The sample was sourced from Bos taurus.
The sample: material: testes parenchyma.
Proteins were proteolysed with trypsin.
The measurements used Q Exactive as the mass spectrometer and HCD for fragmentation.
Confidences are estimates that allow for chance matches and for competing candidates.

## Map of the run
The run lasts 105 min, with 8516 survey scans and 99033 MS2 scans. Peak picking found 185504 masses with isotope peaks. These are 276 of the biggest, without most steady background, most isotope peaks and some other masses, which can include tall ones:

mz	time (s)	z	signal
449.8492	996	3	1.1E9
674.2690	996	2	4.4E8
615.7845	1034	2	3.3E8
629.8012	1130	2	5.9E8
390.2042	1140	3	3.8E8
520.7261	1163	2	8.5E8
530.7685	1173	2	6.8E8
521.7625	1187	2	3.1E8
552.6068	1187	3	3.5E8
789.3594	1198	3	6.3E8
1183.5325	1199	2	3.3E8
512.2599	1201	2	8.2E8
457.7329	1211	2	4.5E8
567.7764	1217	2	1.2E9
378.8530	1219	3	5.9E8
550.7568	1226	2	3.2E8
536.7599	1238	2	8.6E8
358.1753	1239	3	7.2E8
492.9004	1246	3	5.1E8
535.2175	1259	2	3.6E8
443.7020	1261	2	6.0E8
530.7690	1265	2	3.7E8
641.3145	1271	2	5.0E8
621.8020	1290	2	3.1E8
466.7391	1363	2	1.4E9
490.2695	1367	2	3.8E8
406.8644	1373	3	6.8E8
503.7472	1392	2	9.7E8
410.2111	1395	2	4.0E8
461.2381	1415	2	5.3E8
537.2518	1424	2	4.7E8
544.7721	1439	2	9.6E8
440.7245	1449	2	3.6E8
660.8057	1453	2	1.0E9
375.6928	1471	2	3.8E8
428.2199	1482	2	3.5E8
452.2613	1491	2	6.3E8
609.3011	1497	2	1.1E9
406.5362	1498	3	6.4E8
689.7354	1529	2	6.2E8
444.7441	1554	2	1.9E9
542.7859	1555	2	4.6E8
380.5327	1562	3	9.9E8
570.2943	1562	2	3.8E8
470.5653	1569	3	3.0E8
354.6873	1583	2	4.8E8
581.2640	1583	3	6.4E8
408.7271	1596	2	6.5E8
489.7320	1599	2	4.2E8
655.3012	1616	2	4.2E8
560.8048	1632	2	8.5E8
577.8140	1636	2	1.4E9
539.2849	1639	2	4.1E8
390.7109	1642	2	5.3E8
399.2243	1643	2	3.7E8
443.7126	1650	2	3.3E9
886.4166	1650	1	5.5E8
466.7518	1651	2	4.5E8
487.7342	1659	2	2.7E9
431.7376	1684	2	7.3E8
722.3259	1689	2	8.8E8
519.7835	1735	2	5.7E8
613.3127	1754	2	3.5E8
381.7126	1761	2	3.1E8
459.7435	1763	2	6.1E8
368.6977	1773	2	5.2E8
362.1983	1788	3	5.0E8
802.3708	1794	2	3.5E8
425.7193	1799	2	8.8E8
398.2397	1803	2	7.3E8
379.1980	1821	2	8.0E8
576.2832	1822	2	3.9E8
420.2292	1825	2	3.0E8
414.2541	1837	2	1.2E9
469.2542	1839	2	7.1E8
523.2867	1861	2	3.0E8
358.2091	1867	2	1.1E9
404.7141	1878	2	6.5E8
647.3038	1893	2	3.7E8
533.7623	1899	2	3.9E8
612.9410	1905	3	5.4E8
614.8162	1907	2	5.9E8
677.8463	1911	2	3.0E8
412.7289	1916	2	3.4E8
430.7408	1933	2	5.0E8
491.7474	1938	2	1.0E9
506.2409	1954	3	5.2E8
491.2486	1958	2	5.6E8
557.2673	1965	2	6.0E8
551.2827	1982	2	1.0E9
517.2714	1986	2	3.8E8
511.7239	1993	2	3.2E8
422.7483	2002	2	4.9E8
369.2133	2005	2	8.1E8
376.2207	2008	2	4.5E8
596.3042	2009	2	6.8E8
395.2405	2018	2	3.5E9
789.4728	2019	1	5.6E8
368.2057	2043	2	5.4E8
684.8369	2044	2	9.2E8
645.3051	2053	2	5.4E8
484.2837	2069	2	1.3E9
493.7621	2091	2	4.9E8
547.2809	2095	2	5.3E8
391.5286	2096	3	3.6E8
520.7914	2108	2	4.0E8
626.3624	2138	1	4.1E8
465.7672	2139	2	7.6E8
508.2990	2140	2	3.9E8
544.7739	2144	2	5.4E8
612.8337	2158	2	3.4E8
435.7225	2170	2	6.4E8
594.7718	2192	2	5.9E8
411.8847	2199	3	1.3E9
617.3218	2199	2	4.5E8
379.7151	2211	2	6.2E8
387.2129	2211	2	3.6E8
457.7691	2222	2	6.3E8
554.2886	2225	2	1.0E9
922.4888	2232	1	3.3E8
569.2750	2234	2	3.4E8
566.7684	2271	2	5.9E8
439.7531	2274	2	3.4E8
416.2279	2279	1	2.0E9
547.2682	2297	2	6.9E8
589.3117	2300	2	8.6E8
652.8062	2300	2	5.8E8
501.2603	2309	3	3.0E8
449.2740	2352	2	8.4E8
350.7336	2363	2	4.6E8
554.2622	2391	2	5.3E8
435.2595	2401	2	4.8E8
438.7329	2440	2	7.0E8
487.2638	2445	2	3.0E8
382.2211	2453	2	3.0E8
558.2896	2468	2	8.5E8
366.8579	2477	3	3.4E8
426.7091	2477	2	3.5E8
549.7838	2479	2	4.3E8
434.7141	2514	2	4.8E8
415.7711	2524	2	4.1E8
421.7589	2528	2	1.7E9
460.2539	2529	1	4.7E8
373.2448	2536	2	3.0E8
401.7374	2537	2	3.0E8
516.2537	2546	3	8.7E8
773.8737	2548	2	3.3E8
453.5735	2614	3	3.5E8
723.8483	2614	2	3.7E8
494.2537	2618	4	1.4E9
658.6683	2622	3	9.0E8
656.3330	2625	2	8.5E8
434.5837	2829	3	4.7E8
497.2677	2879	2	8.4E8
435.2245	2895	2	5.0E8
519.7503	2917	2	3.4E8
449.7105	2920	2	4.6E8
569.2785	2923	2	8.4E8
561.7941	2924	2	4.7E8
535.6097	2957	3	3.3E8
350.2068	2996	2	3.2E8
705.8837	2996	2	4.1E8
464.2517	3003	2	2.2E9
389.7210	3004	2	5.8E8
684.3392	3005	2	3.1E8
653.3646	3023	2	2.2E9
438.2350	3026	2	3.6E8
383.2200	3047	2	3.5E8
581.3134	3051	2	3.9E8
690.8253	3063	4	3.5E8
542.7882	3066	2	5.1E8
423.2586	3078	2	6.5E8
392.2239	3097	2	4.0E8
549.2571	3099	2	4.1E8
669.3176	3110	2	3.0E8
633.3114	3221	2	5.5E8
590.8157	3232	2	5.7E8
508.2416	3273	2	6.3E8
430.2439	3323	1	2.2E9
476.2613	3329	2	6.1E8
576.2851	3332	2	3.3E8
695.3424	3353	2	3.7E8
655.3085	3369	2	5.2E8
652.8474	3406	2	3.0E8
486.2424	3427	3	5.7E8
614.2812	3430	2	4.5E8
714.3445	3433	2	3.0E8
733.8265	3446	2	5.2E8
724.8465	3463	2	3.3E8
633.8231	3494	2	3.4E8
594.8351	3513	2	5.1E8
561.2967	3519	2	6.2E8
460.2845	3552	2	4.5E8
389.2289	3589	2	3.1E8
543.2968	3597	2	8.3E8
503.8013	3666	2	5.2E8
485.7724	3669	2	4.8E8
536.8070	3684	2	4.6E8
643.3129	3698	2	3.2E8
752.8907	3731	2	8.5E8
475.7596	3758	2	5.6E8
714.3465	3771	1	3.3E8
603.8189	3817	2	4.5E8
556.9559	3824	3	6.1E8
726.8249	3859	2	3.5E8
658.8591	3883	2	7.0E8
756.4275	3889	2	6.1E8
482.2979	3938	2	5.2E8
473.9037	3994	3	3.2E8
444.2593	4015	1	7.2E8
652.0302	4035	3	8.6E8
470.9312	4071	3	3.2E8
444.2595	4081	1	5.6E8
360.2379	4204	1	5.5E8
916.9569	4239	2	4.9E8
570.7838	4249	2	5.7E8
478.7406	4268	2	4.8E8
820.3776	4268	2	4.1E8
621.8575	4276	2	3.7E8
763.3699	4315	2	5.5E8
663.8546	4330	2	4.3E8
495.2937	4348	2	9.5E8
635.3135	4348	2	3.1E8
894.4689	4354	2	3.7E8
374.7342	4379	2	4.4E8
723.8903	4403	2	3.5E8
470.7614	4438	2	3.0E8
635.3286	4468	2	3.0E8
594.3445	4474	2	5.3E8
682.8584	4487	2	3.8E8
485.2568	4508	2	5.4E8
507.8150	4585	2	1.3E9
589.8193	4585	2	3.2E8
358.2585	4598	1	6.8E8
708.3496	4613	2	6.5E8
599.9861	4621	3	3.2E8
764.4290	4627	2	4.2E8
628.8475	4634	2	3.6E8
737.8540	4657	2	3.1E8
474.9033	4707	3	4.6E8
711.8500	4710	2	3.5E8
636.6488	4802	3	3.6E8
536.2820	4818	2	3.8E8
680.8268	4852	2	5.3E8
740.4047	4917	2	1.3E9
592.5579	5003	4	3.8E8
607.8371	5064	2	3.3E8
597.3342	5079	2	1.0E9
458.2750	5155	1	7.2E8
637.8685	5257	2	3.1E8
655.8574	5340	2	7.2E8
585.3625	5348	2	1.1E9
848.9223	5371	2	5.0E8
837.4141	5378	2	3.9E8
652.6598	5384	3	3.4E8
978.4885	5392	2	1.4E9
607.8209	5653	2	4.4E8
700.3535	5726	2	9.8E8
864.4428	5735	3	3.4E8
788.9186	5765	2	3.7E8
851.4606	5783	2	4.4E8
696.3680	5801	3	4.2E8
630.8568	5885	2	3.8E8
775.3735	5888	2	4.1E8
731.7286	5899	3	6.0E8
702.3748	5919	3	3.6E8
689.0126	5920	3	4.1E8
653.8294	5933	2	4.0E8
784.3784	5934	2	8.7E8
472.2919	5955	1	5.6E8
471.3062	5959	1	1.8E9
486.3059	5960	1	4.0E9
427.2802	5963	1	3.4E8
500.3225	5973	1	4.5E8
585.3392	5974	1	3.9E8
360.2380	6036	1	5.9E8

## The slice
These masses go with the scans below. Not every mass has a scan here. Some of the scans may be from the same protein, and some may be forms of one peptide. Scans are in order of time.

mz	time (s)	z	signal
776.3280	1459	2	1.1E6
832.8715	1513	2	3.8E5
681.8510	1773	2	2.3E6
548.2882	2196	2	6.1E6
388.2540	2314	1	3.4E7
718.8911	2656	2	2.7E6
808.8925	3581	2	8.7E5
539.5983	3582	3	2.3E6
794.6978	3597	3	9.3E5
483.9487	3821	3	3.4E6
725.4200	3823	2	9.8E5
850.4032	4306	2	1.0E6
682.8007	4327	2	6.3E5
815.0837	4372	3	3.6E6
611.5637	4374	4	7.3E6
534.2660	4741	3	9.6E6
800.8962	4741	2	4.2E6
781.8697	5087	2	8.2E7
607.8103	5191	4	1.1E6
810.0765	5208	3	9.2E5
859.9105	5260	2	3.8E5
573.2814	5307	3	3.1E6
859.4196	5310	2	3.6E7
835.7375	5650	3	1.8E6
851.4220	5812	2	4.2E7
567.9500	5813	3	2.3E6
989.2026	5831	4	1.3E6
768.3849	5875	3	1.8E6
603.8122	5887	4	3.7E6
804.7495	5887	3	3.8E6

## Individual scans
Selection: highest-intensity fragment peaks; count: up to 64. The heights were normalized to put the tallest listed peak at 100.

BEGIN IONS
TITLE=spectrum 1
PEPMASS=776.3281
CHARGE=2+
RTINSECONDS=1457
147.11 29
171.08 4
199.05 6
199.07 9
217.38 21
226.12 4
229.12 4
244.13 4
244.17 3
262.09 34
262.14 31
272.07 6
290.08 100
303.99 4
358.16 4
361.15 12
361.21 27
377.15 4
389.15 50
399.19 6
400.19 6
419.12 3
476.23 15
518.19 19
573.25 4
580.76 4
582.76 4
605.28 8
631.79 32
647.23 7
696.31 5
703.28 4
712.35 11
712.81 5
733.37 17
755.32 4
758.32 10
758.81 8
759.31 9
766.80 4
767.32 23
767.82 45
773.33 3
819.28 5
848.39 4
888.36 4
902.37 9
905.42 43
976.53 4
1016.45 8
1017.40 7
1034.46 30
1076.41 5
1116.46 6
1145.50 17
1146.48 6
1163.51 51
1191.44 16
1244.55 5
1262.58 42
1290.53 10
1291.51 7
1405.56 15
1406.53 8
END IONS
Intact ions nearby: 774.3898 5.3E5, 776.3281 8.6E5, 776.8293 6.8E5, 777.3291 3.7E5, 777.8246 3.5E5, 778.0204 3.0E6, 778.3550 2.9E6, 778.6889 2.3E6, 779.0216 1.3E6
Peaks accounted for:
  147.11 y1
  229.12 EV internal
  244.13 y2-H2O
  262.09 a2
  262.14 y2
  272.07 b2-H2O
  290.08 b2
  358.16 EVE internal
  361.15 a3
  361.21 y3
  389.15 b3
  476.23 y4
  518.19 b4
  573.25 y10-H2O²⁺
  605.28 y5
  631.79 y11²⁺
  647.23 b5
  696.31 y12²⁺
  703.28 b12²⁺
  733.37 y6
  767.32 precursor-H2O²⁺
  767.82 precursor-NH3²⁺
  819.28 b7
  848.39 y7
  905.42 y8
  1016.45 y9-H2O
  1034.46 y9
  1076.41 b9
  1145.50 y10-H2O
  1146.48 y10-NH3
  1163.51 y10
  1191.44 b10
  1244.55 y11-H2O
  1262.58 y11
  1290.53 b11
  1405.56 b12
Proposed peptide: C(+57.02)EVEEGDKEDVDK 99%
From: Aldehyde dehydrogenase 1A1 (ALDH1A1, P48644)

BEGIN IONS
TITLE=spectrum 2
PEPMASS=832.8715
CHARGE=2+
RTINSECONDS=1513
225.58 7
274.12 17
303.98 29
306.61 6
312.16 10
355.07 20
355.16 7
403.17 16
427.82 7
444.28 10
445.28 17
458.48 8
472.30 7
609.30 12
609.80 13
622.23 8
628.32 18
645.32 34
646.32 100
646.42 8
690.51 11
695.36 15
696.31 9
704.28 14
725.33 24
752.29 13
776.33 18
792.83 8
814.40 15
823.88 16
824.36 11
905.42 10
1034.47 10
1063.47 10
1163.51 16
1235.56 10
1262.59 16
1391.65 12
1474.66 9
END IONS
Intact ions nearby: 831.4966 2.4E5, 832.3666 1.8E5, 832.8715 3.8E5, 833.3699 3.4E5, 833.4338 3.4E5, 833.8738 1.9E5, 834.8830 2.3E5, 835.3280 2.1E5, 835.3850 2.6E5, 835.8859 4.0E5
Relative to scan 1, the neutral mass is about 113.09 Da heavier. Shared peaks include scan 1's y8, y9, y10, y11 and y12²⁺. Moved by the same mass: that scan's b2 to 403.17 (b3 here).
Peaks accounted for:
  274.12 b2
  403.17 b3
  696.31 y12²⁺
  776.33 y13²⁺
  823.88 precursor-H2O²⁺
  824.36 precursor-NH3²⁺
  905.42 y8
  1034.47 y9
  1163.51 y10
  1262.59 y11
Proposed peptide: LC(+57.02)EVEEGDKEDVDK 90%
From: Aldehyde dehydrogenase 1A1 (ALDH1A1, P48644)

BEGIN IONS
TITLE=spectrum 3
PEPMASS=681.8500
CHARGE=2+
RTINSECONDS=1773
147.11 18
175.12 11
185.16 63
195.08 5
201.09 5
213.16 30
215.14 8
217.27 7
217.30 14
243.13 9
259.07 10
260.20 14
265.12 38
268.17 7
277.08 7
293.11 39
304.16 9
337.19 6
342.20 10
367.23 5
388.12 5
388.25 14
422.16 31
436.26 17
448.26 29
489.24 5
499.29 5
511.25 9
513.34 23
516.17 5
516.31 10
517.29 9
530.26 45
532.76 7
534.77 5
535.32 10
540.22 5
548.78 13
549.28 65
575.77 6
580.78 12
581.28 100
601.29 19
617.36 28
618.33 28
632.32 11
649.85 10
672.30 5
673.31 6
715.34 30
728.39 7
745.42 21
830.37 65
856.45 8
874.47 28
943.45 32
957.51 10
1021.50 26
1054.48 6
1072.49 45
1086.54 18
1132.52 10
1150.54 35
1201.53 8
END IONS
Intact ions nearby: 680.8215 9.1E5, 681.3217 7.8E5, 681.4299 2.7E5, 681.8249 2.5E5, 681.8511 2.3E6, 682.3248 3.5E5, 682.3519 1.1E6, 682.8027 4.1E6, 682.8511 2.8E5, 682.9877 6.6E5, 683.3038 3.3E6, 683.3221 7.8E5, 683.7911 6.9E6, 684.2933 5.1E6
Peaks accounted for:
  147.11 y1
  185.16 a2
  213.16 b2
  260.20 y2
  342.20 b3
  388.25 y3
  489.24 b4
  499.29 y4-NH3
  511.25 y8²⁺
  516.31 y4
  575.77 y9²⁺
  617.36 y5
  632.32 y10²⁺
  649.85 precursor-CH4SO²⁺
  728.39 y6-NH3
  745.42 y6
  830.37 b7-NH3
  856.45 y7-H2O
  874.47 y7
  1021.50 y8
  1086.54 y9-CH4SO
  1132.52 y9-H2O
  1150.54 y9
Proposed peptide: VLEM(+15.99)EQTQQLK 99%
From: Dysbindin (DTNBP1, Q2HJA5)

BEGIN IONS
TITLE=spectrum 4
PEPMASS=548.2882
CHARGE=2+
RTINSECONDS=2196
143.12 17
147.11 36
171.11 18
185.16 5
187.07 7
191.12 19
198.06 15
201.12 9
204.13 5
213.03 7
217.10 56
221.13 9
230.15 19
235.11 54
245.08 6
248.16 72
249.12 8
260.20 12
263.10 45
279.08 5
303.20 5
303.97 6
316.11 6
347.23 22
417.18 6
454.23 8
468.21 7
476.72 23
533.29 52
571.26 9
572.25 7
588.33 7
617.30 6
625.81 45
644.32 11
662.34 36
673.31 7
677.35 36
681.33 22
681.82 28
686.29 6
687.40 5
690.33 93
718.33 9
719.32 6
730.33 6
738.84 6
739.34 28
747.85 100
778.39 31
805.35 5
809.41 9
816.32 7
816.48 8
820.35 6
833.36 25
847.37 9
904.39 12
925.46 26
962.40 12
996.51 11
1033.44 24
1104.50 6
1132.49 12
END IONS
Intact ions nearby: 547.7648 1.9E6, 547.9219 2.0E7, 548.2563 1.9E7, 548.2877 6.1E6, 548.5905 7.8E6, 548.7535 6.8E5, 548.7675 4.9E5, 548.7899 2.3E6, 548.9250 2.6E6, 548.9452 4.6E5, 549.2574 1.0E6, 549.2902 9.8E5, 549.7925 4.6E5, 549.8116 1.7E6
Peaks accounted for:
  143.12 a2
  147.11 y1
  171.11 b2
  204.13 y2
  303.20 y3
  454.23 y9-H2O²⁺
  533.29 y5
  677.35 y7
  778.39 y8
  925.46 y9
Proposed peptide: VAFTGSTEVGK 95%
From: Aldehyde dehydrogenase 1A1 (ALDH1A1, P48644)

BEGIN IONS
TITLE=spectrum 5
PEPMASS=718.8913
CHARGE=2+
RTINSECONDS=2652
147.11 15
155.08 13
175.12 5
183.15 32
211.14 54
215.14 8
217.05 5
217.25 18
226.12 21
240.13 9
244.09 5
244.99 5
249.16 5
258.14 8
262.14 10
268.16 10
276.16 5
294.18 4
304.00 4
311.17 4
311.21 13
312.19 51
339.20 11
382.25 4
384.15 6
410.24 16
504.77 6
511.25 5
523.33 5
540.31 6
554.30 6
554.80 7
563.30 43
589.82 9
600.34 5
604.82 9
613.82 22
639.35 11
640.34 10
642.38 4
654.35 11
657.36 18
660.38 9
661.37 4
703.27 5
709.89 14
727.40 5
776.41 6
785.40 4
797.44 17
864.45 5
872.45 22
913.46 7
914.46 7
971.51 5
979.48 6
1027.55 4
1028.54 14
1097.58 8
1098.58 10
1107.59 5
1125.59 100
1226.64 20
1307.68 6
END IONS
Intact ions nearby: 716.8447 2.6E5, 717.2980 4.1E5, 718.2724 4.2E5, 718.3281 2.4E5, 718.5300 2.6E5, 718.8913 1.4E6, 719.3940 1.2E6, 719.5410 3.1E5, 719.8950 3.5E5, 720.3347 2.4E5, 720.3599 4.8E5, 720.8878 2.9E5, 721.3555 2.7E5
Peaks accounted for:
  147.11 y1
  155.08 PG internal
  183.15 a2
  211.14 b2
  215.14 LT internal
  226.12 PQ internal
  262.14 y2
  294.18 b3-H2O
  312.19 b3
  339.20 PQI internal
  563.30 y11²⁺
  600.34 y5
  604.82 y12-H2O²⁺
  613.82 y12²⁺
  639.35 y6-H2O
  657.36 y6
  661.37 y13-H2O²⁺
  709.89 precursor-H2O²⁺
  872.45 y8
  971.51 y9
  1028.54 y10
  1125.59 y11
  1226.64 y12
Proposed peptide: PLTPGVSQGPQIDK 99%
From: Aldehyde dehydrogenase 1A1 (ALDH1A1, P48644)

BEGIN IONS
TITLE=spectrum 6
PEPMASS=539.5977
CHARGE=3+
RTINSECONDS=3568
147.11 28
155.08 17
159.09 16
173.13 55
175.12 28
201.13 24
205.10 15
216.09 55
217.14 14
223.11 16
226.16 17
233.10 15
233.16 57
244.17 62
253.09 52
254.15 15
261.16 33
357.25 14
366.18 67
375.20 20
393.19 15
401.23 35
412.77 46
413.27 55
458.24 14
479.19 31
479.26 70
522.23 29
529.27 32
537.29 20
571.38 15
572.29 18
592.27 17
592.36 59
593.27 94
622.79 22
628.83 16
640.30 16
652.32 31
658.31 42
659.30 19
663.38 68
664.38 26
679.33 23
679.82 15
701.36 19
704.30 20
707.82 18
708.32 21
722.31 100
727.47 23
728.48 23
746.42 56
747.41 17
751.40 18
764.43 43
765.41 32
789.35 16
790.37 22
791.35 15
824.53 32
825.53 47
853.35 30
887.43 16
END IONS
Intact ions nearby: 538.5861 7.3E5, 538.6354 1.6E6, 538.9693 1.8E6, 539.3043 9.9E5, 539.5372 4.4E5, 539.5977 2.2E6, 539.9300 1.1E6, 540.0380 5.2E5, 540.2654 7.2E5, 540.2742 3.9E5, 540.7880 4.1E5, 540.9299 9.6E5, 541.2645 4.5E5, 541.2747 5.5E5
Peaks accounted for:
  147.11 y1
  253.09 b2
  261.16 y3
  366.18 b3
  375.20 y4
  458.24 y5-CH4SO
  479.26 b4
  522.23 y5
  529.27 y6-CH4SO
  593.27 y6
  658.31 y7-CH4SO
  663.38 b6
  704.30 y7-H2O
  722.31 y7
  746.42 b7-H2O
  764.43 b7
  789.35 y8-CH4SO
  853.35 y8
Proposed peptide: DHLLLATMEAM(+15.99)NGGK 99%
From: Aldehyde dehydrogenase 1A1 (ALDH1A1, P48644)
Probably co-isolated: IPDHEPTPGVTILPK, 3+, precursor 538.64. Ions: y2 244.17, y3 357.25, y5 571.38, y7 727.47, b8 887.43

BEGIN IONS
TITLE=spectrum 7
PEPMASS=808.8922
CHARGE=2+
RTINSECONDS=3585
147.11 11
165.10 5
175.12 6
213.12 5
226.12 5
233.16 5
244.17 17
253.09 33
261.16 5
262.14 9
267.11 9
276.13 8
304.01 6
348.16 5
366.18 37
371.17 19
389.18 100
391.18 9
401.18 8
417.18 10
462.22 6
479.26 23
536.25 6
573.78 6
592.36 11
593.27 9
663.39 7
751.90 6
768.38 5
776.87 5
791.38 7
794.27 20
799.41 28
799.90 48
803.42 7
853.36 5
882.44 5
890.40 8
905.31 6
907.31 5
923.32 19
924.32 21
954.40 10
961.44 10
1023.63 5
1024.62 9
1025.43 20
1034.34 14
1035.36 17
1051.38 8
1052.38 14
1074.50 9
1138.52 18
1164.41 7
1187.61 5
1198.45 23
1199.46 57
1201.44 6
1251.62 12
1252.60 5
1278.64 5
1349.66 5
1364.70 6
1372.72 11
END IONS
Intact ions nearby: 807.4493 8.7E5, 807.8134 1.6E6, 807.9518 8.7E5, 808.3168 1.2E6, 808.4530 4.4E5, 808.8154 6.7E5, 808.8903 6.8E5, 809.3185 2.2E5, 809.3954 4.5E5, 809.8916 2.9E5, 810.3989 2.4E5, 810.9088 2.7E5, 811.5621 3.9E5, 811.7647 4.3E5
Same neutral mass as scan 6, at another charge and at about the same time. Recurring here: that scan's b2, b3, b4, b6, y1, y3, y6 and y8.
Peaks accounted for:
  147.11 y1
  253.09 b2
  261.16 y3
  348.16 b3-H2O
  366.18 b3
  479.26 b4
  593.27 y6
  663.39 b6
  799.90 precursor-H2O²⁺
  853.36 y8
  890.40 y9-CH4SO
  954.40 y9
  961.44 y10-CH4SO
  1025.43 y10
  1138.52 y11
  1187.61 y12-CH4SO
  1251.62 y12
  1349.66 b13-CH4SO
  1364.70 y13
Proposed peptide: DHLLLATMEAM(+15.99)NGGK 95%
From: Aldehyde dehydrogenase 1A1 (ALDH1A1, P48644)

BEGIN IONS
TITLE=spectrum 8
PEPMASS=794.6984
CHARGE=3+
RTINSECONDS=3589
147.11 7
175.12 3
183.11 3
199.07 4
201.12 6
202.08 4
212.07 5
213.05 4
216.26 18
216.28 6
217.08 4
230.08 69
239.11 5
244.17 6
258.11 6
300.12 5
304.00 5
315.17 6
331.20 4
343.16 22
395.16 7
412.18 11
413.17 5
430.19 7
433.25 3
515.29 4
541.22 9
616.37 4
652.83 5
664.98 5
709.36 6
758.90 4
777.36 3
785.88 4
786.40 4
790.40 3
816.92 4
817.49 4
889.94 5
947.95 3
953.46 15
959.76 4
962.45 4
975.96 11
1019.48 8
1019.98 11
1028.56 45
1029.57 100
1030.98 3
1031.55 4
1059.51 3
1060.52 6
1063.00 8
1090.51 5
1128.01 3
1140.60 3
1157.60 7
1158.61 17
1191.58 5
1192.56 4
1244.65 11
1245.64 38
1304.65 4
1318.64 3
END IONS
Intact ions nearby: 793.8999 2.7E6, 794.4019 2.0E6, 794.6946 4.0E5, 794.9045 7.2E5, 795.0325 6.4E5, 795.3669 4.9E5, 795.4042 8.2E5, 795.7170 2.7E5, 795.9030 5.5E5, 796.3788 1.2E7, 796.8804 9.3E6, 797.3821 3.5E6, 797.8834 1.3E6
Peaks accounted for:
  147.11 y1
  201.12 y2-NH3
  258.11 b3
  652.83 y12²⁺
  709.36 y13²⁺
  758.90 y14²⁺
  889.94 y16²⁺
  953.46 y9
  975.96 y18²⁺
  1019.48 y19²⁺
  1019.98 y19²⁺ M+1
  1063.00 y20²⁺
  1090.51 y10
  1191.58 y11
  1304.65 y12
Proposed peptide: GAESSGDM(+15.99)DVLLTHPSFTSESAK 99%
From: DNA polymerase beta (POLB, Q27958)

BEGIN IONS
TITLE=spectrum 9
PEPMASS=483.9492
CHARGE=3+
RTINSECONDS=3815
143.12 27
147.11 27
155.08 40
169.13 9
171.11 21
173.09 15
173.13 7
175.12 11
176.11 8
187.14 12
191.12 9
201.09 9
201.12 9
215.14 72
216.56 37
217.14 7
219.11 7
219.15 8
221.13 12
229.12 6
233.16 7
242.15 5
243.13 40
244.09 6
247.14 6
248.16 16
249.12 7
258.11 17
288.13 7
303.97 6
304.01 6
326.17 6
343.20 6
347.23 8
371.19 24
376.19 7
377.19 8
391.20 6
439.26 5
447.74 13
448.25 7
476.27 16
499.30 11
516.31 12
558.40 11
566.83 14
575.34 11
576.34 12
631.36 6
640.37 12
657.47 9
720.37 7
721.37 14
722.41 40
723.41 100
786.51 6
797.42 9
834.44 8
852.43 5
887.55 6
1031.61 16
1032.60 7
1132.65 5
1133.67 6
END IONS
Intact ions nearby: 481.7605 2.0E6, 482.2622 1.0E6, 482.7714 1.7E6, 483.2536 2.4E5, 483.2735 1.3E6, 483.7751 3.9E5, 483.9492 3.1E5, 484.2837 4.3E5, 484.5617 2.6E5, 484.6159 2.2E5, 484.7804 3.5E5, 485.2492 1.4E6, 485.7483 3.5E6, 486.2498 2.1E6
Compared with scan 4, this peptide measures about 354.26 Da heavier. The peaks in common include that scan's b2 and y1. Shifted by that mass: scan 4's y2 to 558.40 (y5 here), y3 to 657.47 (y6 here), y5 to 887.55 (y8 here), y7 to 1031.61 (y10 here), y8 to 1132.65 (y11 here).
Peaks accounted for:
  143.12 a2
  147.11 y1
  171.11 b2
  187.14 y3²⁺
  516.31 y10²⁺
  558.40 y5
  566.83 y11²⁺
  631.36 y12-H2O²⁺
  640.37 y12²⁺
  657.47 y6
  786.51 y7
  887.55 y8
  1031.61 y10
  1132.65 y11
Proposed peptide: VAFTGSTEVGKLIK 99%
From: Aldehyde dehydrogenase 1A1 (ALDH1A1, P48644)

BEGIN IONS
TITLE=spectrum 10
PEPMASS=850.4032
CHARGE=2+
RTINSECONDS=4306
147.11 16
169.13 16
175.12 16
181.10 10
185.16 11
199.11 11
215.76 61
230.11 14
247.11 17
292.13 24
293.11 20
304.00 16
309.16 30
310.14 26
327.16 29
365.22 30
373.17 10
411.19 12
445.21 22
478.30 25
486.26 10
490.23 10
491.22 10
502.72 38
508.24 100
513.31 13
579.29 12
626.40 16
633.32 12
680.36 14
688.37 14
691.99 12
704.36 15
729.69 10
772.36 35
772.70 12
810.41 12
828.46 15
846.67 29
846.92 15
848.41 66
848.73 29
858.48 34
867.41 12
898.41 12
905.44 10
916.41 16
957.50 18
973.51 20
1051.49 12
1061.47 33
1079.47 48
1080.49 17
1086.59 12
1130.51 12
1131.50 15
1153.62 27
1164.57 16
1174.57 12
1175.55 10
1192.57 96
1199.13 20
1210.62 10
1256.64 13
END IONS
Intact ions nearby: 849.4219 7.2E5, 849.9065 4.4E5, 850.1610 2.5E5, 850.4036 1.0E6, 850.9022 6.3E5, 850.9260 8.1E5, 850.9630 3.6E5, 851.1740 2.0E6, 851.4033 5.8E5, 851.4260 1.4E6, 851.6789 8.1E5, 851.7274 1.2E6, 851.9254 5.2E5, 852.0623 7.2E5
Peaks accounted for:
  292.13 y2-H2O
  293.11 y2-NH3
  309.16 PTQ-H2O internal
  310.14 y2
  327.16 PTQ internal
  411.19 y3
  490.23 y4-H2O
  491.22 y4-NH3
  508.24 y4
  898.41 b8-H2O
  916.41 b8
  1051.49 a9
  1061.47 b9-H2O
  1079.47 b9
  1164.57 a10
  1174.57 b10-H2O
  1175.55 b10-NH3
  1192.57 b10
Proposed peptide: FHLSQESSYIPTQY 90%
From: Delta(14)-sterol reductase LBR (LBR, A0AAA9TNW6)

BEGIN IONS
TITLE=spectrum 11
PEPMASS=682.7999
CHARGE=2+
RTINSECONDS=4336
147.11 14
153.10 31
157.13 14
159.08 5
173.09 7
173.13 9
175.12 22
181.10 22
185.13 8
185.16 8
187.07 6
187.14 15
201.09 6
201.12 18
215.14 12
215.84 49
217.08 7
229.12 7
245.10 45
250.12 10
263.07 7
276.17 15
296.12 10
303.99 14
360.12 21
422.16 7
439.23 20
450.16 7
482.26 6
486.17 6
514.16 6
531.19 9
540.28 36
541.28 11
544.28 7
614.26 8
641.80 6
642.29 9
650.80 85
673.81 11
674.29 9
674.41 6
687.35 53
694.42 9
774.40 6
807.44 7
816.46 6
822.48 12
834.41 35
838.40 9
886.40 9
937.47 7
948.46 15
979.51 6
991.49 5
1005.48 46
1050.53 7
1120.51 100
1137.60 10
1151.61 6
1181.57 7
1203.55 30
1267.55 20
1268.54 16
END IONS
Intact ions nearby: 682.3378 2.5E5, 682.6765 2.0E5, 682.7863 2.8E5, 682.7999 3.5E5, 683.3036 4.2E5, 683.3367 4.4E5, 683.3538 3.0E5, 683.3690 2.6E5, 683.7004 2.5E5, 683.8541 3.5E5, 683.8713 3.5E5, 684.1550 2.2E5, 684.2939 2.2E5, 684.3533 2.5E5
Peaks accounted for:
  175.12 y1
  181.10 b2-CH4SO
  245.10 b2
  263.07 M(+15.99)D internal
  276.17 y2
  296.12 b3-CH4SO
  360.12 b3
  439.23 y3
  514.16 b5-NH3
  531.19 b5
  540.28 y4
  614.26 b6-CH4SO
  650.80 precursor-CH4SO²⁺
  674.29 precursor-NH3²⁺
  687.35 y5
  834.41 y6
  948.46 y7
  1005.48 y8
  1120.51 y9
  1203.55 y10-CH4SO
  1267.55 y10
Proposed peptide: PM(+15.99)DGNFFTYTR 85% or P(+15.99)MDGNFFTYTR 15%
From: Aldehyde dehydrogenase 1A1 (ALDH1A1, P48644)

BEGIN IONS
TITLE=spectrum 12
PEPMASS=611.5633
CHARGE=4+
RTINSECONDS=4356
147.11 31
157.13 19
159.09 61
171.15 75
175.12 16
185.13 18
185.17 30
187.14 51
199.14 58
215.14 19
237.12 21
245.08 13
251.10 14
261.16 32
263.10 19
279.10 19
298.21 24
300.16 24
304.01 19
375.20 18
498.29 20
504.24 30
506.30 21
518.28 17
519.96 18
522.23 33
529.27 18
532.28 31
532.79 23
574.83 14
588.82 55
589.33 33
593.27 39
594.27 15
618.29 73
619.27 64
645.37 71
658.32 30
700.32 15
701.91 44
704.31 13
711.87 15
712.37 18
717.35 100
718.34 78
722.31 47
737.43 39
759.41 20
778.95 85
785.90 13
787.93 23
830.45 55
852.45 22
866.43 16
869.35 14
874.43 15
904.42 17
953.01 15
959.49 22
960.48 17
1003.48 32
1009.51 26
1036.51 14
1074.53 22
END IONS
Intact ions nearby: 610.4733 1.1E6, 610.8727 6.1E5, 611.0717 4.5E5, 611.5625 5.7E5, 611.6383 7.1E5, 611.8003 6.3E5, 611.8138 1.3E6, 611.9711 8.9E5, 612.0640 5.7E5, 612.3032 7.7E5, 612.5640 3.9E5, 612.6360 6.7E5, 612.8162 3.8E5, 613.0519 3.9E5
Relative to scan 6, this peptide measures about 826.45 Da heavier. The peaks in common include that scan's y1, y3, y4, y5, y6 and y7.
Peaks accounted for:
  147.11 y1
  157.13 a2
  185.13 b2
  261.16 y3
  300.16 b3
  375.20 y4
  522.23 y5
  529.27 y6-CH4SO
  532.28 b9²⁺
  588.82 b10²⁺
  593.27 y6
  645.37 b11²⁺
  701.91 b12²⁺
  704.31 y7-H2O
  722.31 y7
  737.43 b13²⁺
  778.95 b14-H2O²⁺
  869.35 y8
Proposed peptide: LADLIERDHLLLATM(+15.99)EAM(+15.99)NGGK 99%
From: Aldehyde dehydrogenase 1A1 (ALDH1A1, P48644)
Probably co-isolated: VVVAENFDEIVNNENK, 3+, precursor 611.64. Ions: b2 199.14, b3 298.21, b5 498.29, y4 504.24, y5 618.29, y6 717.35, b8 874.43, y8 959.49, b9 1003.48

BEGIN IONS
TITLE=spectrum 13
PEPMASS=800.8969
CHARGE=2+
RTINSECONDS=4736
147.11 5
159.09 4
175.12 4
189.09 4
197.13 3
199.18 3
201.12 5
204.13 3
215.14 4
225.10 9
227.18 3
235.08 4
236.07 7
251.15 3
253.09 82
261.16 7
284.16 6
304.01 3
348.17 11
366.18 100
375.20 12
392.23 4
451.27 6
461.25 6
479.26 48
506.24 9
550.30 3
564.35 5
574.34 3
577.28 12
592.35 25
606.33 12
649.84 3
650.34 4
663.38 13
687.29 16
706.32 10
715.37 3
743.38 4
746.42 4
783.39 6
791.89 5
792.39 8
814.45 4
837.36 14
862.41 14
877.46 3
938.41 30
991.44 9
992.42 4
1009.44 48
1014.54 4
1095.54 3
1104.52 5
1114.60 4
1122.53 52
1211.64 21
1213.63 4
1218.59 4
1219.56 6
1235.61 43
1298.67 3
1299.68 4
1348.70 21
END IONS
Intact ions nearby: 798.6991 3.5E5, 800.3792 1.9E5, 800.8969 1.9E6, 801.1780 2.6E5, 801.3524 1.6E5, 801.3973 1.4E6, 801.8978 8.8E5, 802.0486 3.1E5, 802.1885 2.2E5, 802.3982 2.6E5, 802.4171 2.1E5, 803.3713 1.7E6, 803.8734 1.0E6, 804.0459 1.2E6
Compared with scan 7, this peptide measures about 15.99 Da lighter. Recurring here: that scan's b2, b3, b4, b6, y1 and y3. Moved by the same mass: that scan's y6 to 577.28, y8 to 837.36, y9 to 938.41, y10 to 1009.44, y11 to 1122.53.
Peaks accounted for:
  147.11 y1
  199.18 LL-CO internal
  204.13 y2
  225.10 a2
  227.18 LL internal
  235.08 b2-H2O
  251.15 HL internal
  253.09 b2
  261.16 y3
  348.17 b3-H2O
  366.18 b3
  375.20 y4
  451.27 a4
  461.25 b4-H2O
  479.26 b4
  506.24 y5
  564.35 a5
  574.34 b5-H2O
  577.28 y6
  592.35 b5
  663.38 b6
  706.32 y7
  743.38 y14²⁺
  746.42 b7-H2O
  791.89 precursor-H2O²⁺
  792.39 precursor-H2O²⁺ M+1
  837.36 y8
  877.46 b8-H2O
  938.41 y9
  992.42 y10-NH3
  1009.44 y10
  1095.54 b10
  1104.52 y11-H2O
  1122.53 y11
  1218.59 y12-NH3
  1235.61 y12
  1348.70 y13
Proposed peptide: DHLLLATMEAMNGGK 99%
From: Aldehyde dehydrogenase 1A1 (ALDH1A1, P48644)

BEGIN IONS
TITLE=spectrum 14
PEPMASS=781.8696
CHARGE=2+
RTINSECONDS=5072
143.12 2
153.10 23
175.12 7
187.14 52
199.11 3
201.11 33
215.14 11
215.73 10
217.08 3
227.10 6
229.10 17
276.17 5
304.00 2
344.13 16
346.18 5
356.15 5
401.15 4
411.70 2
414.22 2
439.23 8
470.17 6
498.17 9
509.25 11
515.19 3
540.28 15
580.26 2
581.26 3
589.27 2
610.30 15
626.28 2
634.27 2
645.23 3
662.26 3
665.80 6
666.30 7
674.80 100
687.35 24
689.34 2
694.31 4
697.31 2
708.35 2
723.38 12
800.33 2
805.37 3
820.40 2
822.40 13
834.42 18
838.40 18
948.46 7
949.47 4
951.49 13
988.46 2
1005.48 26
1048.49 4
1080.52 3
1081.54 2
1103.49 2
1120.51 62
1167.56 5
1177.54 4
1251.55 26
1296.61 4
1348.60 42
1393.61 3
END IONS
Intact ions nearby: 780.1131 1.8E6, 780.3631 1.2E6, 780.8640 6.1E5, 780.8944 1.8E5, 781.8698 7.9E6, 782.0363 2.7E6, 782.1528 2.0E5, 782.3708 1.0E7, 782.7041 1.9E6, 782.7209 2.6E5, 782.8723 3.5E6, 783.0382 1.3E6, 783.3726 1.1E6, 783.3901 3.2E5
Relative to scan 11, the neutral mass is about 198.14 Da heavier. Recurring here: scan 11's y2, y3, y4, y5, y6, y7, y8 and y9.
Peaks accounted for:
  175.12 y1
  187.14 a2
  201.11 PM-CO internal
  215.14 b2
  229.10 PM internal
  276.17 y2
  344.13 PMD internal
  401.15 PMDG internal
  439.23 y3
  515.19 PMDGN internal
  540.28 y4
  626.28 y10²⁺
  662.26 PMDGNF internal
  665.80 y11-H2O²⁺
  666.30 y11-NH3²⁺
  674.80 y11²⁺
  687.35 y5
  834.42 y6
  948.46 y7
  988.46 y8-NH3
  1005.48 y8
  1120.51 y9
  1251.55 y10
  1348.60 y11
Proposed peptide: TIPMDGNFFTYTR 99%
From: Aldehyde dehydrogenase 1A1 (ALDH1A1, P48644)

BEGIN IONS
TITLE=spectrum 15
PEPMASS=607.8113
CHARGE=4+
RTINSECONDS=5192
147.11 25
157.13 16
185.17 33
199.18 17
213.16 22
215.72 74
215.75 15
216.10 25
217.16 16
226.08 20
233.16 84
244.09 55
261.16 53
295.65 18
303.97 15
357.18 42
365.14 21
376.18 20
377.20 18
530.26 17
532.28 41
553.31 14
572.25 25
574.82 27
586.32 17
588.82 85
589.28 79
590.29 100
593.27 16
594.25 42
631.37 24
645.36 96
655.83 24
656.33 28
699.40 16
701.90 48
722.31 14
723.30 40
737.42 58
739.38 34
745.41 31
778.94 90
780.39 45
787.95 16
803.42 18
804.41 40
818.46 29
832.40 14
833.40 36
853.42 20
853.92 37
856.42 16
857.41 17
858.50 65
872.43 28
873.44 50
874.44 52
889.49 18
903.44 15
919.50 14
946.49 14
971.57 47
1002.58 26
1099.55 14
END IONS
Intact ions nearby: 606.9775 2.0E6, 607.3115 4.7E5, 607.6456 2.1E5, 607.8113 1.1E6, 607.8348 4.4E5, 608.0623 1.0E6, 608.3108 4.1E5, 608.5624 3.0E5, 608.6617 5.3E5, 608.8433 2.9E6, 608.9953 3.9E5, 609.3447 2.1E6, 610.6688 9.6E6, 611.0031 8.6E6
Compared with scan 12, this peptide measures about 15.01 Da lighter. Recurring here: scan 12's b9²⁺, b10²⁺, b11²⁺, b12²⁺, b13²⁺, y1 and y3.
Peaks accounted for:
  147.11 y1
  157.13 a2
  261.16 y3
  376.18 y4
  530.26 y6-CH4SO
  532.28 b9²⁺
  588.82 b10²⁺
  594.25 y6
  645.36 b11²⁺
  701.90 b12²⁺
  723.30 y7
  737.42 b13²⁺
  778.94 b14-H2O²⁺
  787.95 b14²⁺
Proposed peptide: LADLIERDHLLLATMEAM(+15.99)N(+0.98)GGK 98%
From: Aldehyde dehydrogenase 1A1 (ALDH1A1, P48644)

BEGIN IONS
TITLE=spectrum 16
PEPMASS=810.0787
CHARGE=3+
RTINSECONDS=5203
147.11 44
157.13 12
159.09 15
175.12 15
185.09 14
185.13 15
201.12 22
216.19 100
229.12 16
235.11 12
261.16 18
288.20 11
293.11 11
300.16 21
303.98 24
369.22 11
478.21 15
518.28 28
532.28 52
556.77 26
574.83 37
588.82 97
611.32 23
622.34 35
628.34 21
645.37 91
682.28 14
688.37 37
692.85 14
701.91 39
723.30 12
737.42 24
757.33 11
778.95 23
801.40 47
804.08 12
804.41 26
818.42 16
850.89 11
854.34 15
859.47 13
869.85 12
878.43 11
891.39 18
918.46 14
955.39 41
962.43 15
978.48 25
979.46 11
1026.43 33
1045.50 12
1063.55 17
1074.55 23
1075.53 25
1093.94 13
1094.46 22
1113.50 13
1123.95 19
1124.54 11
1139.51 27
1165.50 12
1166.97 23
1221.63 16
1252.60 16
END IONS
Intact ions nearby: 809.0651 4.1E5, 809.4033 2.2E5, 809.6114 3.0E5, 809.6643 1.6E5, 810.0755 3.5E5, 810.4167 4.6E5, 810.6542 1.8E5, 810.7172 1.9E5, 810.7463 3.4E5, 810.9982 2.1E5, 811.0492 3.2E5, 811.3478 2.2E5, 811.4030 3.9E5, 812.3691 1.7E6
Same neutral mass as scan 15, in a different charge state and at about the same time. Recurring here: that scan's b9²⁺, b10²⁺, b11²⁺, b12²⁺, b13²⁺, y1, y3 and y7.
Peaks accounted for:
  147.11 y1
  157.13 a2
  185.13 b2
  201.12 DL-CO internal
  229.12 DL internal
  261.16 y3
  300.16 b3
  532.28 b9²⁺
  588.82 b10²⁺
  645.37 b11²⁺
  701.91 b12²⁺
  723.30 y7
  737.42 b13²⁺
  778.95 b14-H2O²⁺
  804.08 precursor-H2O³⁺
  804.41 precursor-NH3³⁺
  854.34 y8
  878.43 y16-H2O²⁺
  891.39 y9-CH4SO
  955.39 y9
  1026.43 y10
  1063.55 b9
  1075.53 b19-H2O²⁺
  1139.51 y11
  1252.60 y12
Proposed peptide: LADLIERDHLLLATMEAM(+15.99)N(+0.98)GGK 95%
From: Aldehyde dehydrogenase 1A1 (ALDH1A1, P48644)

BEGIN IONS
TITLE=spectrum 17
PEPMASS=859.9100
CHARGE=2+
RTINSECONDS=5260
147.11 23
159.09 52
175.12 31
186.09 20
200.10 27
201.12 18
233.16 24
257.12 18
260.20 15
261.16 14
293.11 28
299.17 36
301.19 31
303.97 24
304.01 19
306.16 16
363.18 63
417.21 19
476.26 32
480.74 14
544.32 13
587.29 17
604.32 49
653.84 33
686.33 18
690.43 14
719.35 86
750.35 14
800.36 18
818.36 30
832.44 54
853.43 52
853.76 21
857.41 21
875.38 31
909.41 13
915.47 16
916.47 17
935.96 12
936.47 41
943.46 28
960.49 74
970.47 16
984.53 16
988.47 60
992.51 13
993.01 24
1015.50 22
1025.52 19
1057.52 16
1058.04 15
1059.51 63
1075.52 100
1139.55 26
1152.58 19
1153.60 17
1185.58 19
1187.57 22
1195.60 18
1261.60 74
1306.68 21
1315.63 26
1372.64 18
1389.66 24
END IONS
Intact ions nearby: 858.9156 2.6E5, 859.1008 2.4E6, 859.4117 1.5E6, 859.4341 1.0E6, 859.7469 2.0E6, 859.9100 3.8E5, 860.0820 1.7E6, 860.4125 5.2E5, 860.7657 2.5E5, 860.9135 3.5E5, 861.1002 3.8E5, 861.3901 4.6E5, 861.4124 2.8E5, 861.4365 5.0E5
Peaks accounted for:
  147.11 y1
  233.16 a2
  260.20 y2
  261.16 b2
  686.33 y12²⁺
  909.41 y8
  1185.58 y10
Proposed peptide: LFSN(+0.98)AYLM(+15.99)DLGGC(+57.02)IK 40% or other 60%
From: Aldehyde dehydrogenase 1A1 (ALDH1A1, P48644), if the peptide is right

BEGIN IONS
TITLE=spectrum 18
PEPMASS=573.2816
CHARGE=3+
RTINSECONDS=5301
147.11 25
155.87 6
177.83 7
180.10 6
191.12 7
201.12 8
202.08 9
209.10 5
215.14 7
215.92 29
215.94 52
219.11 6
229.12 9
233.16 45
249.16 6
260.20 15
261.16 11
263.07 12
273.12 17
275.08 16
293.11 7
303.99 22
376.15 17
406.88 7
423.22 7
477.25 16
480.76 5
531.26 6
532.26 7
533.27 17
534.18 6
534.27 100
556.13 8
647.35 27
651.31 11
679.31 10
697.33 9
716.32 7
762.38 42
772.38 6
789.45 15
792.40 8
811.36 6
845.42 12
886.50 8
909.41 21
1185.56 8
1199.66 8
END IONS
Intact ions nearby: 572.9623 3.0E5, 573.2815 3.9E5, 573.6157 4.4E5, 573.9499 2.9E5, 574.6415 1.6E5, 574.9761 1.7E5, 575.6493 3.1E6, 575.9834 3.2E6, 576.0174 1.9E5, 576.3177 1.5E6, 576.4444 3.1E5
Peaks accounted for:
  147.11 y1
  201.12 DL-CO internal
  202.08 SN internal
  229.12 DL internal
  233.16 a2
  260.20 y2
  261.16 b2
  263.07 M(+15.99)D internal
  273.12 SNA internal
  275.08 GGC(+57.02) internal
  376.15 LM(+15.99)D internal
  477.25 y4
  533.27 b5
  534.27 y5
  647.35 y6
  679.31 b6-NH3
  762.38 y7
  792.40 b7-NH3
  845.42 y8-CH4SO
  909.41 y8
  1185.56 y10
Proposed peptide: LFSNAYLM(+15.99)DLGGC(+57.02)IK 99%
From: Aldehyde dehydrogenase 1A1 (ALDH1A1, P48644)

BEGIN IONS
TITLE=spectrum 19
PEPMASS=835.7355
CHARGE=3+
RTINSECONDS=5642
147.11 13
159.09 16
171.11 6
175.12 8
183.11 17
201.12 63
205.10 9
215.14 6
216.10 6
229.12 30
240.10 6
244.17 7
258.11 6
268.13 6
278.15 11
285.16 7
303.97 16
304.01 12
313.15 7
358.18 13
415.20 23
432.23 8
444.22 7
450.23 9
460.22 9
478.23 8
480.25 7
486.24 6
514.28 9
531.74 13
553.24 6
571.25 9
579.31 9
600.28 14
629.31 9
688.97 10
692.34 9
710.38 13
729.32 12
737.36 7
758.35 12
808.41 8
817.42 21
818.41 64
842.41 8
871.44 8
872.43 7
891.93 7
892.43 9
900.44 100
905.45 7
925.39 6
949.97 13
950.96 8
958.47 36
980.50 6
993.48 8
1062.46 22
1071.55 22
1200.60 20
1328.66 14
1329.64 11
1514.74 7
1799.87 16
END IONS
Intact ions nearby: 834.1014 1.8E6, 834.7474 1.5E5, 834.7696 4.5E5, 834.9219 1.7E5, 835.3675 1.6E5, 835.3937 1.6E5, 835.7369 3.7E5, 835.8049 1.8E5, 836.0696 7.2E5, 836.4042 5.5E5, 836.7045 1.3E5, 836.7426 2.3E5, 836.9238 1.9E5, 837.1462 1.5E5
Peaks accounted for:
  147.11 y1
  159.09 imm. W
  201.12 a2
  205.10 FG internal
  229.12 b2
  240.10 QE-H2O internal
  258.11 QE internal
  278.15 y2
  358.18 b3-H2O
  415.20 b4-H2O
  514.28 y4
  600.28 PTSWQ internal
  629.31 y5
  729.32 PTSWQE internal
  758.35 y6
  871.44 y7
  891.93 y15-NH3²⁺
  900.44 y15²⁺
  949.97 y16²⁺
  958.47 y8
  993.48 y17²⁺
  1071.55 y9
  1200.60 y10
  1328.66 y11
  1514.74 y12
  1799.87 y15
Proposed peptide: EVFGSSVPTSWQEISLEDVHMK 99%
From: Large ribosomal subunit protein mL50 (MRPL50, Q2KI49)

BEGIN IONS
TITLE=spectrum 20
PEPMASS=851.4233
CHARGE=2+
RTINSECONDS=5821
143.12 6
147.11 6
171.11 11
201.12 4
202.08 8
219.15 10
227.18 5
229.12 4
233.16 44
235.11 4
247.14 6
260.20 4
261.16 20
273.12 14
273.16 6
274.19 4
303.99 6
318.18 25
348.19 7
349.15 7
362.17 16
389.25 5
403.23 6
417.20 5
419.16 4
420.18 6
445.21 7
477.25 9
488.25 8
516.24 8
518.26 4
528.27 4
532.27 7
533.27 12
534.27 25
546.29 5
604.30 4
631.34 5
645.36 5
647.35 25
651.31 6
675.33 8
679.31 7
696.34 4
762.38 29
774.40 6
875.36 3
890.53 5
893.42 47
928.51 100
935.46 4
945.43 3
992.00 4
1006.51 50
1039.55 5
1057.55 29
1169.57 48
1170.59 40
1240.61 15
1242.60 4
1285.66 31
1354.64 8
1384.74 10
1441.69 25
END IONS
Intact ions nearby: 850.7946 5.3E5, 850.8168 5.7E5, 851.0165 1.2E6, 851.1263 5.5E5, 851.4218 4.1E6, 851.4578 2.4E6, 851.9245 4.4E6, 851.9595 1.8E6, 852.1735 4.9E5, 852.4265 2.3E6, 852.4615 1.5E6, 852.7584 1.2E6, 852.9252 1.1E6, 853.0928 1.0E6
Relative to scan 18, the neutral mass is about 15.99 Da lighter. Recurring here: scan 18's b2, b5, y1, y2, y4, y5, y6 and y7. Shifted by that mass: scan 18's y8 to 893.42, y10 to 1169.57.
Peaks accounted for:
  147.11 y1
  201.12 DL-CO internal
  202.08 SN internal
  229.12 DL internal
  233.16 a2
  235.11 FS internal
  260.20 y2
  261.16 b2
  273.12 SNA internal
  348.19 b3
  349.15 FSN internal
  445.21 b4-NH3
  477.25 y4
  516.24 b5-NH3
  533.27 b5
  534.27 y5
  647.35 y6
  679.31 b6-NH3
  696.34 b6
  762.38 y7
  893.42 y8
  1006.51 y9
  1169.57 y10
  1240.61 y11
  1354.64 y12
  1441.69 y13
Proposed peptide: LFSNAYLMDLGGC(+57.02)IK 99%
From: Aldehyde dehydrogenase 1A1 (ALDH1A1, P48644)
Probably co-isolated: AVFVDLEPTVIDEVR, 2+, precursor 851.46. Ions: b2 171.11, y2 274.19, b3 318.18, y3 403.23, y4 518.26, y5 631.34, b6 645.36, b7 774.40, y8 928.51, y9 1057.55, y11 1285.66

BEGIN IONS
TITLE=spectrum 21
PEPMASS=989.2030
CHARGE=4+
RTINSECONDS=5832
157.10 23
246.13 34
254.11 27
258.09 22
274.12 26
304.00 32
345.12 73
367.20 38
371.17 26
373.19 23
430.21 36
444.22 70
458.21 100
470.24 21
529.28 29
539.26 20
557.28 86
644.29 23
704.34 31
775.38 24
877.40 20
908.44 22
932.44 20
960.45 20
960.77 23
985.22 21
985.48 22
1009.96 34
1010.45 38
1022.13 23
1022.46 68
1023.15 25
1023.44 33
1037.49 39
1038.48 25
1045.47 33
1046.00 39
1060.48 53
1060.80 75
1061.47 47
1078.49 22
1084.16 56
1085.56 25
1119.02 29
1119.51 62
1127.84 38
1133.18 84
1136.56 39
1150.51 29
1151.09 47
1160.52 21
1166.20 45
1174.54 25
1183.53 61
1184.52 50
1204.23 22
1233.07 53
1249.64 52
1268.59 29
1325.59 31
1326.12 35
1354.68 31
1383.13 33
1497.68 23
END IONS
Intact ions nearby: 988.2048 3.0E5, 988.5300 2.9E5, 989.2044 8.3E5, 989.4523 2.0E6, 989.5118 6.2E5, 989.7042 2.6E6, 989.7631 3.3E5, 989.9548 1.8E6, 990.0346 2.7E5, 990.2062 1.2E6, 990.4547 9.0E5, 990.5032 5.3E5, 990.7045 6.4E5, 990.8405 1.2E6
Peaks accounted for:
  157.10 a2
  246.13 C(+57.02)I-CO internal
  258.09 PC(+57.02) internal
  274.12 C(+57.02)I internal
  345.12 b3
  371.17 PC(+57.02)I internal
  373.19 C(+57.02)IV internal
  430.21 a4
  458.21 b4
  470.24 PC(+57.02)IV internal
  529.28 a5
  539.26 b5-H2O
  557.28 b5
  644.29 y11²⁺
  704.34 b6
  775.38 b7
  877.40 y15²⁺
  932.44 y16-H2O²⁺
  1009.96 y17²⁺
  1022.13 y27³⁺
  1022.46 y9
  1045.47 y18²⁺
  1060.48 y28³⁺
  1084.16 y29³⁺
  1119.02 y19²⁺
  1119.51 y19²⁺ M+1
  1133.18 y30³⁺
  1150.51 y10
  1166.20 y31³⁺
  1174.54 y20-H2O²⁺
  1183.53 y20²⁺
  1233.07 y21²⁺
  1268.59 y22²⁺
  1325.59 y23²⁺
  1383.13 y24²⁺
Proposed peptide: SPC(+57.02)IVFADADLDNAVEFAHQGVFYHQGQC(+57.02)C(+57.02)IAASR 99%
From: Aldehyde dehydrogenase 1A1 (ALDH1A1, P48644)

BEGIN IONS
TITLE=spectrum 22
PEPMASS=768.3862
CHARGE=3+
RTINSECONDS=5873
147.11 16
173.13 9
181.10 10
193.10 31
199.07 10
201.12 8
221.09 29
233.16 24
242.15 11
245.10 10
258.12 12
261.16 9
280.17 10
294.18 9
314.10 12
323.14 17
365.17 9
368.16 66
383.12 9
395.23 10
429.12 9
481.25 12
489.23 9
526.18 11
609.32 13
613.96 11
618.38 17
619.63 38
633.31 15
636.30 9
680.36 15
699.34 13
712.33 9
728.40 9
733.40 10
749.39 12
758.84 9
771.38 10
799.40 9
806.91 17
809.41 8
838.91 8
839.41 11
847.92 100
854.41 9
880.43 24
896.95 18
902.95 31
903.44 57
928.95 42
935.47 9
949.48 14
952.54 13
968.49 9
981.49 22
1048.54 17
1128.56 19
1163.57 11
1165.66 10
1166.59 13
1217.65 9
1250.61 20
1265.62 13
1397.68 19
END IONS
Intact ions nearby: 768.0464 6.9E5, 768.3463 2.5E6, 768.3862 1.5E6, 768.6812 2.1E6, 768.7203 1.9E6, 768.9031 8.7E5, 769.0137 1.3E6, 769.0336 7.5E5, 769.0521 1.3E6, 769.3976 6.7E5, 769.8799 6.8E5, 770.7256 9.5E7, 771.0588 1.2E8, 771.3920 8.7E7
Peaks accounted for:
  147.11 y1
  193.10 a2
  201.12 y2-NH3
  221.09 b2
  233.16 FI-CO internal
  242.15 IQ internal
  261.16 FI internal
  368.16 b3
  481.25 b4
  618.38 y5
  699.34 y12²⁺
  733.40 y6
  799.40 y14²⁺
  838.91 y15-H2O²⁺
  839.41 y15-NH3²⁺
  847.92 y15²⁺
  902.95 y16-H2O²⁺
  903.44 y16-NH3²⁺
  949.48 y8
  968.49 y17²⁺
  1048.54 y9
  1163.57 y10
  1250.61 y11
  1397.68 y12
Proposed peptide: GYFIQPTVFSDVTDDMRIAK 99%
From: Aldehyde dehydrogenase 1A1 (ALDH1A1, P48644)
Probably co-isolated: ESDDPM(+15.99)AYIHFTAEGEVTFK, 3+, precursor 768.34. Ions: y2 294.18, y3 395.23, y6 680.36, y7 809.41, y8 880.43, y9 981.49, y10 1128.56

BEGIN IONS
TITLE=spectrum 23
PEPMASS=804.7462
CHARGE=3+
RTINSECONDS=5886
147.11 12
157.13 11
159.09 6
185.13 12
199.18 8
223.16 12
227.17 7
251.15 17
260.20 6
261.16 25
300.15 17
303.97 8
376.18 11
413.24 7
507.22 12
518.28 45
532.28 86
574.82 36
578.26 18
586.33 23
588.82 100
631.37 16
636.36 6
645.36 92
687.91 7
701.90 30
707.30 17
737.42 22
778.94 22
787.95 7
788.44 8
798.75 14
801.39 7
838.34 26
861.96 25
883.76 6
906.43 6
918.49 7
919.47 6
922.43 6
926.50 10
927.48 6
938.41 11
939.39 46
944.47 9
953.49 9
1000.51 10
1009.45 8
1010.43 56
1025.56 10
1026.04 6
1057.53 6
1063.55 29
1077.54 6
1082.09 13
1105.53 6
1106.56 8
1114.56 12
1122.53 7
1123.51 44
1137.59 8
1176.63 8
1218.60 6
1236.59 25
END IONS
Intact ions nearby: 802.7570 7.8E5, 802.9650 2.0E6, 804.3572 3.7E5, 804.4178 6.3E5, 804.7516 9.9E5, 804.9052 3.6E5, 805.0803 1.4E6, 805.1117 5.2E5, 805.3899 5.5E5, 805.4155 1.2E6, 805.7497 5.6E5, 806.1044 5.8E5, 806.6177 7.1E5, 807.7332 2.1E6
Relative to scan 16, this peptide measures about 16.00 Da lighter. The peaks in common include that scan's b9, b9²⁺, b10²⁺, b11²⁺, b12²⁺, b13²⁺, y1 and y3. Moved by the same mass: that scan's y7 to 707.30, y8 to 838.34, y9 to 939.39, y10 to 1010.43, y11 to 1123.51.
Peaks accounted for:
  147.11 y1
  157.13 a2
  185.13 b2
  199.18 LI-CO internal
  223.16 HL-CO internal
  227.17 LI internal
  251.15 HL internal
  261.16 y3
  300.15 b3
  376.18 y4
  413.24 b4
  507.22 y5
  532.28 b9²⁺
  578.26 y6
  588.82 b10²⁺
  636.36 b11-H2O²⁺
  645.36 b11²⁺
  701.90 b12²⁺
  707.30 y7
  737.42 b13²⁺
  778.94 b14-H2O²⁺
  787.95 b14²⁺
  788.44 b14²⁺ M+1
  798.75 precursor-H2O³⁺
  801.39 y15²⁺
  838.34 y8
  926.50 b8
  939.39 y9
  1000.51 y18²⁺
  1010.43 y10
  1063.55 b9
  1114.56 y20²⁺
  1123.51 y11
  1176.63 b10
  1218.60 y12-H2O
  1236.59 y12
Proposed peptide: LADLIERDHLLLATMEAMN(+0.98)GGK 99%
From: Aldehyde dehydrogenase 1A1 (ALDH1A1, P48644)

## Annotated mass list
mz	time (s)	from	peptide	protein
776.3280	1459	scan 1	C(+57.02)EVEEGDKEDVDK	ALDH1A1
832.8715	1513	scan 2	LC(+57.02)EVEEGDKEDVDK	ALDH1A1
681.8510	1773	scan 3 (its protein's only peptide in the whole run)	VLEM(+15.99)EQTQQLK	DTNBP1 (rests on one peptide)
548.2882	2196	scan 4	VAFTGSTEVGK	ALDH1A1
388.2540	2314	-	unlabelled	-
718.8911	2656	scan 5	PLTPGVSQGPQIDK	ALDH1A1
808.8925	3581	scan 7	DHLLLATMEAM(+15.99)NGGK	ALDH1A1
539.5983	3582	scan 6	DHLLLATMEAM(+15.99)NGGK	ALDH1A1
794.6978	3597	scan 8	GAESSGDM(+15.99)DVLLTHPSFTSESAK	POLB
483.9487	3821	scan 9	VAFTGSTEVGKLIK	ALDH1A1
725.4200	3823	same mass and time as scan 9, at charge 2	VAFTGSTEVGKLIK	ALDH1A1
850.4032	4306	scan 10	FHLSQESSYIPTQY	LBR
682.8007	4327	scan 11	PM(+15.99)DGNFFTYTR (site uncertain)	ALDH1A1
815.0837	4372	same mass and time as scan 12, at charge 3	LADLIERDHLLLATM(+15.99)EAM(+15.99)NGGK	ALDH1A1
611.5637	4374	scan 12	LADLIERDHLLLATM(+15.99)EAM(+15.99)NGGK	ALDH1A1
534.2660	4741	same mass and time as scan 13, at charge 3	DHLLLATMEAMNGGK	ALDH1A1
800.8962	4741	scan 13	DHLLLATMEAMNGGK	ALDH1A1
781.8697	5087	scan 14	TIPMDGNFFTYTR	ALDH1A1
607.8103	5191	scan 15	LADLIERDHLLLATMEAM(+15.99)N(+0.98)GGK	ALDH1A1
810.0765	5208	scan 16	LADLIERDHLLLATMEAM(+15.99)N(+0.98)GGK	ALDH1A1
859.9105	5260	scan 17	LFSN(+0.98)AYLM(+15.99)DLGGC(+57.02)IK (only a guess)	ALDH1A1, if the peptide is right
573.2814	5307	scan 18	LFSNAYLM(+15.99)DLGGC(+57.02)IK	ALDH1A1
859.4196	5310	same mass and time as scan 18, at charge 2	LFSNAYLM(+15.99)DLGGC(+57.02)IK	ALDH1A1
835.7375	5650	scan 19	EVFGSSVPTSWQEISLEDVHMK	MRPL50
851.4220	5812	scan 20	LFSNAYLMDLGGC(+57.02)IK	ALDH1A1
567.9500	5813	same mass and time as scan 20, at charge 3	LFSNAYLMDLGGC(+57.02)IK	ALDH1A1
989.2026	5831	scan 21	SPC(+57.02)IVFADADLDNAVEFAHQGVFYHQGQC(+57.02)C(+57.02)IAASR	ALDH1A1
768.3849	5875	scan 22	GYFIQPTVFSDVTDDMRIAK	ALDH1A1
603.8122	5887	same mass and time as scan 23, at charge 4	LADLIERDHLLLATMEAMN(+0.98)GGK	ALDH1A1
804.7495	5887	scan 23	LADLIERDHLLLATMEAMN(+0.98)GGK	ALDH1A1

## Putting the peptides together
- Scans 1, 2, 4, 5, 6, 7, 9, 11, 12, 13, 14, 15, 16, 18, 20, 21, 22 and 23: 12 peptides of Aldehyde dehydrogenase 1A1 (ALDH1A1, P48644). These scans cover residues 49-62, 92-128, 144-156, 242-255, 274-308, 335-348 and 379-398 of its 501 residues. Scan 17 may belong here too.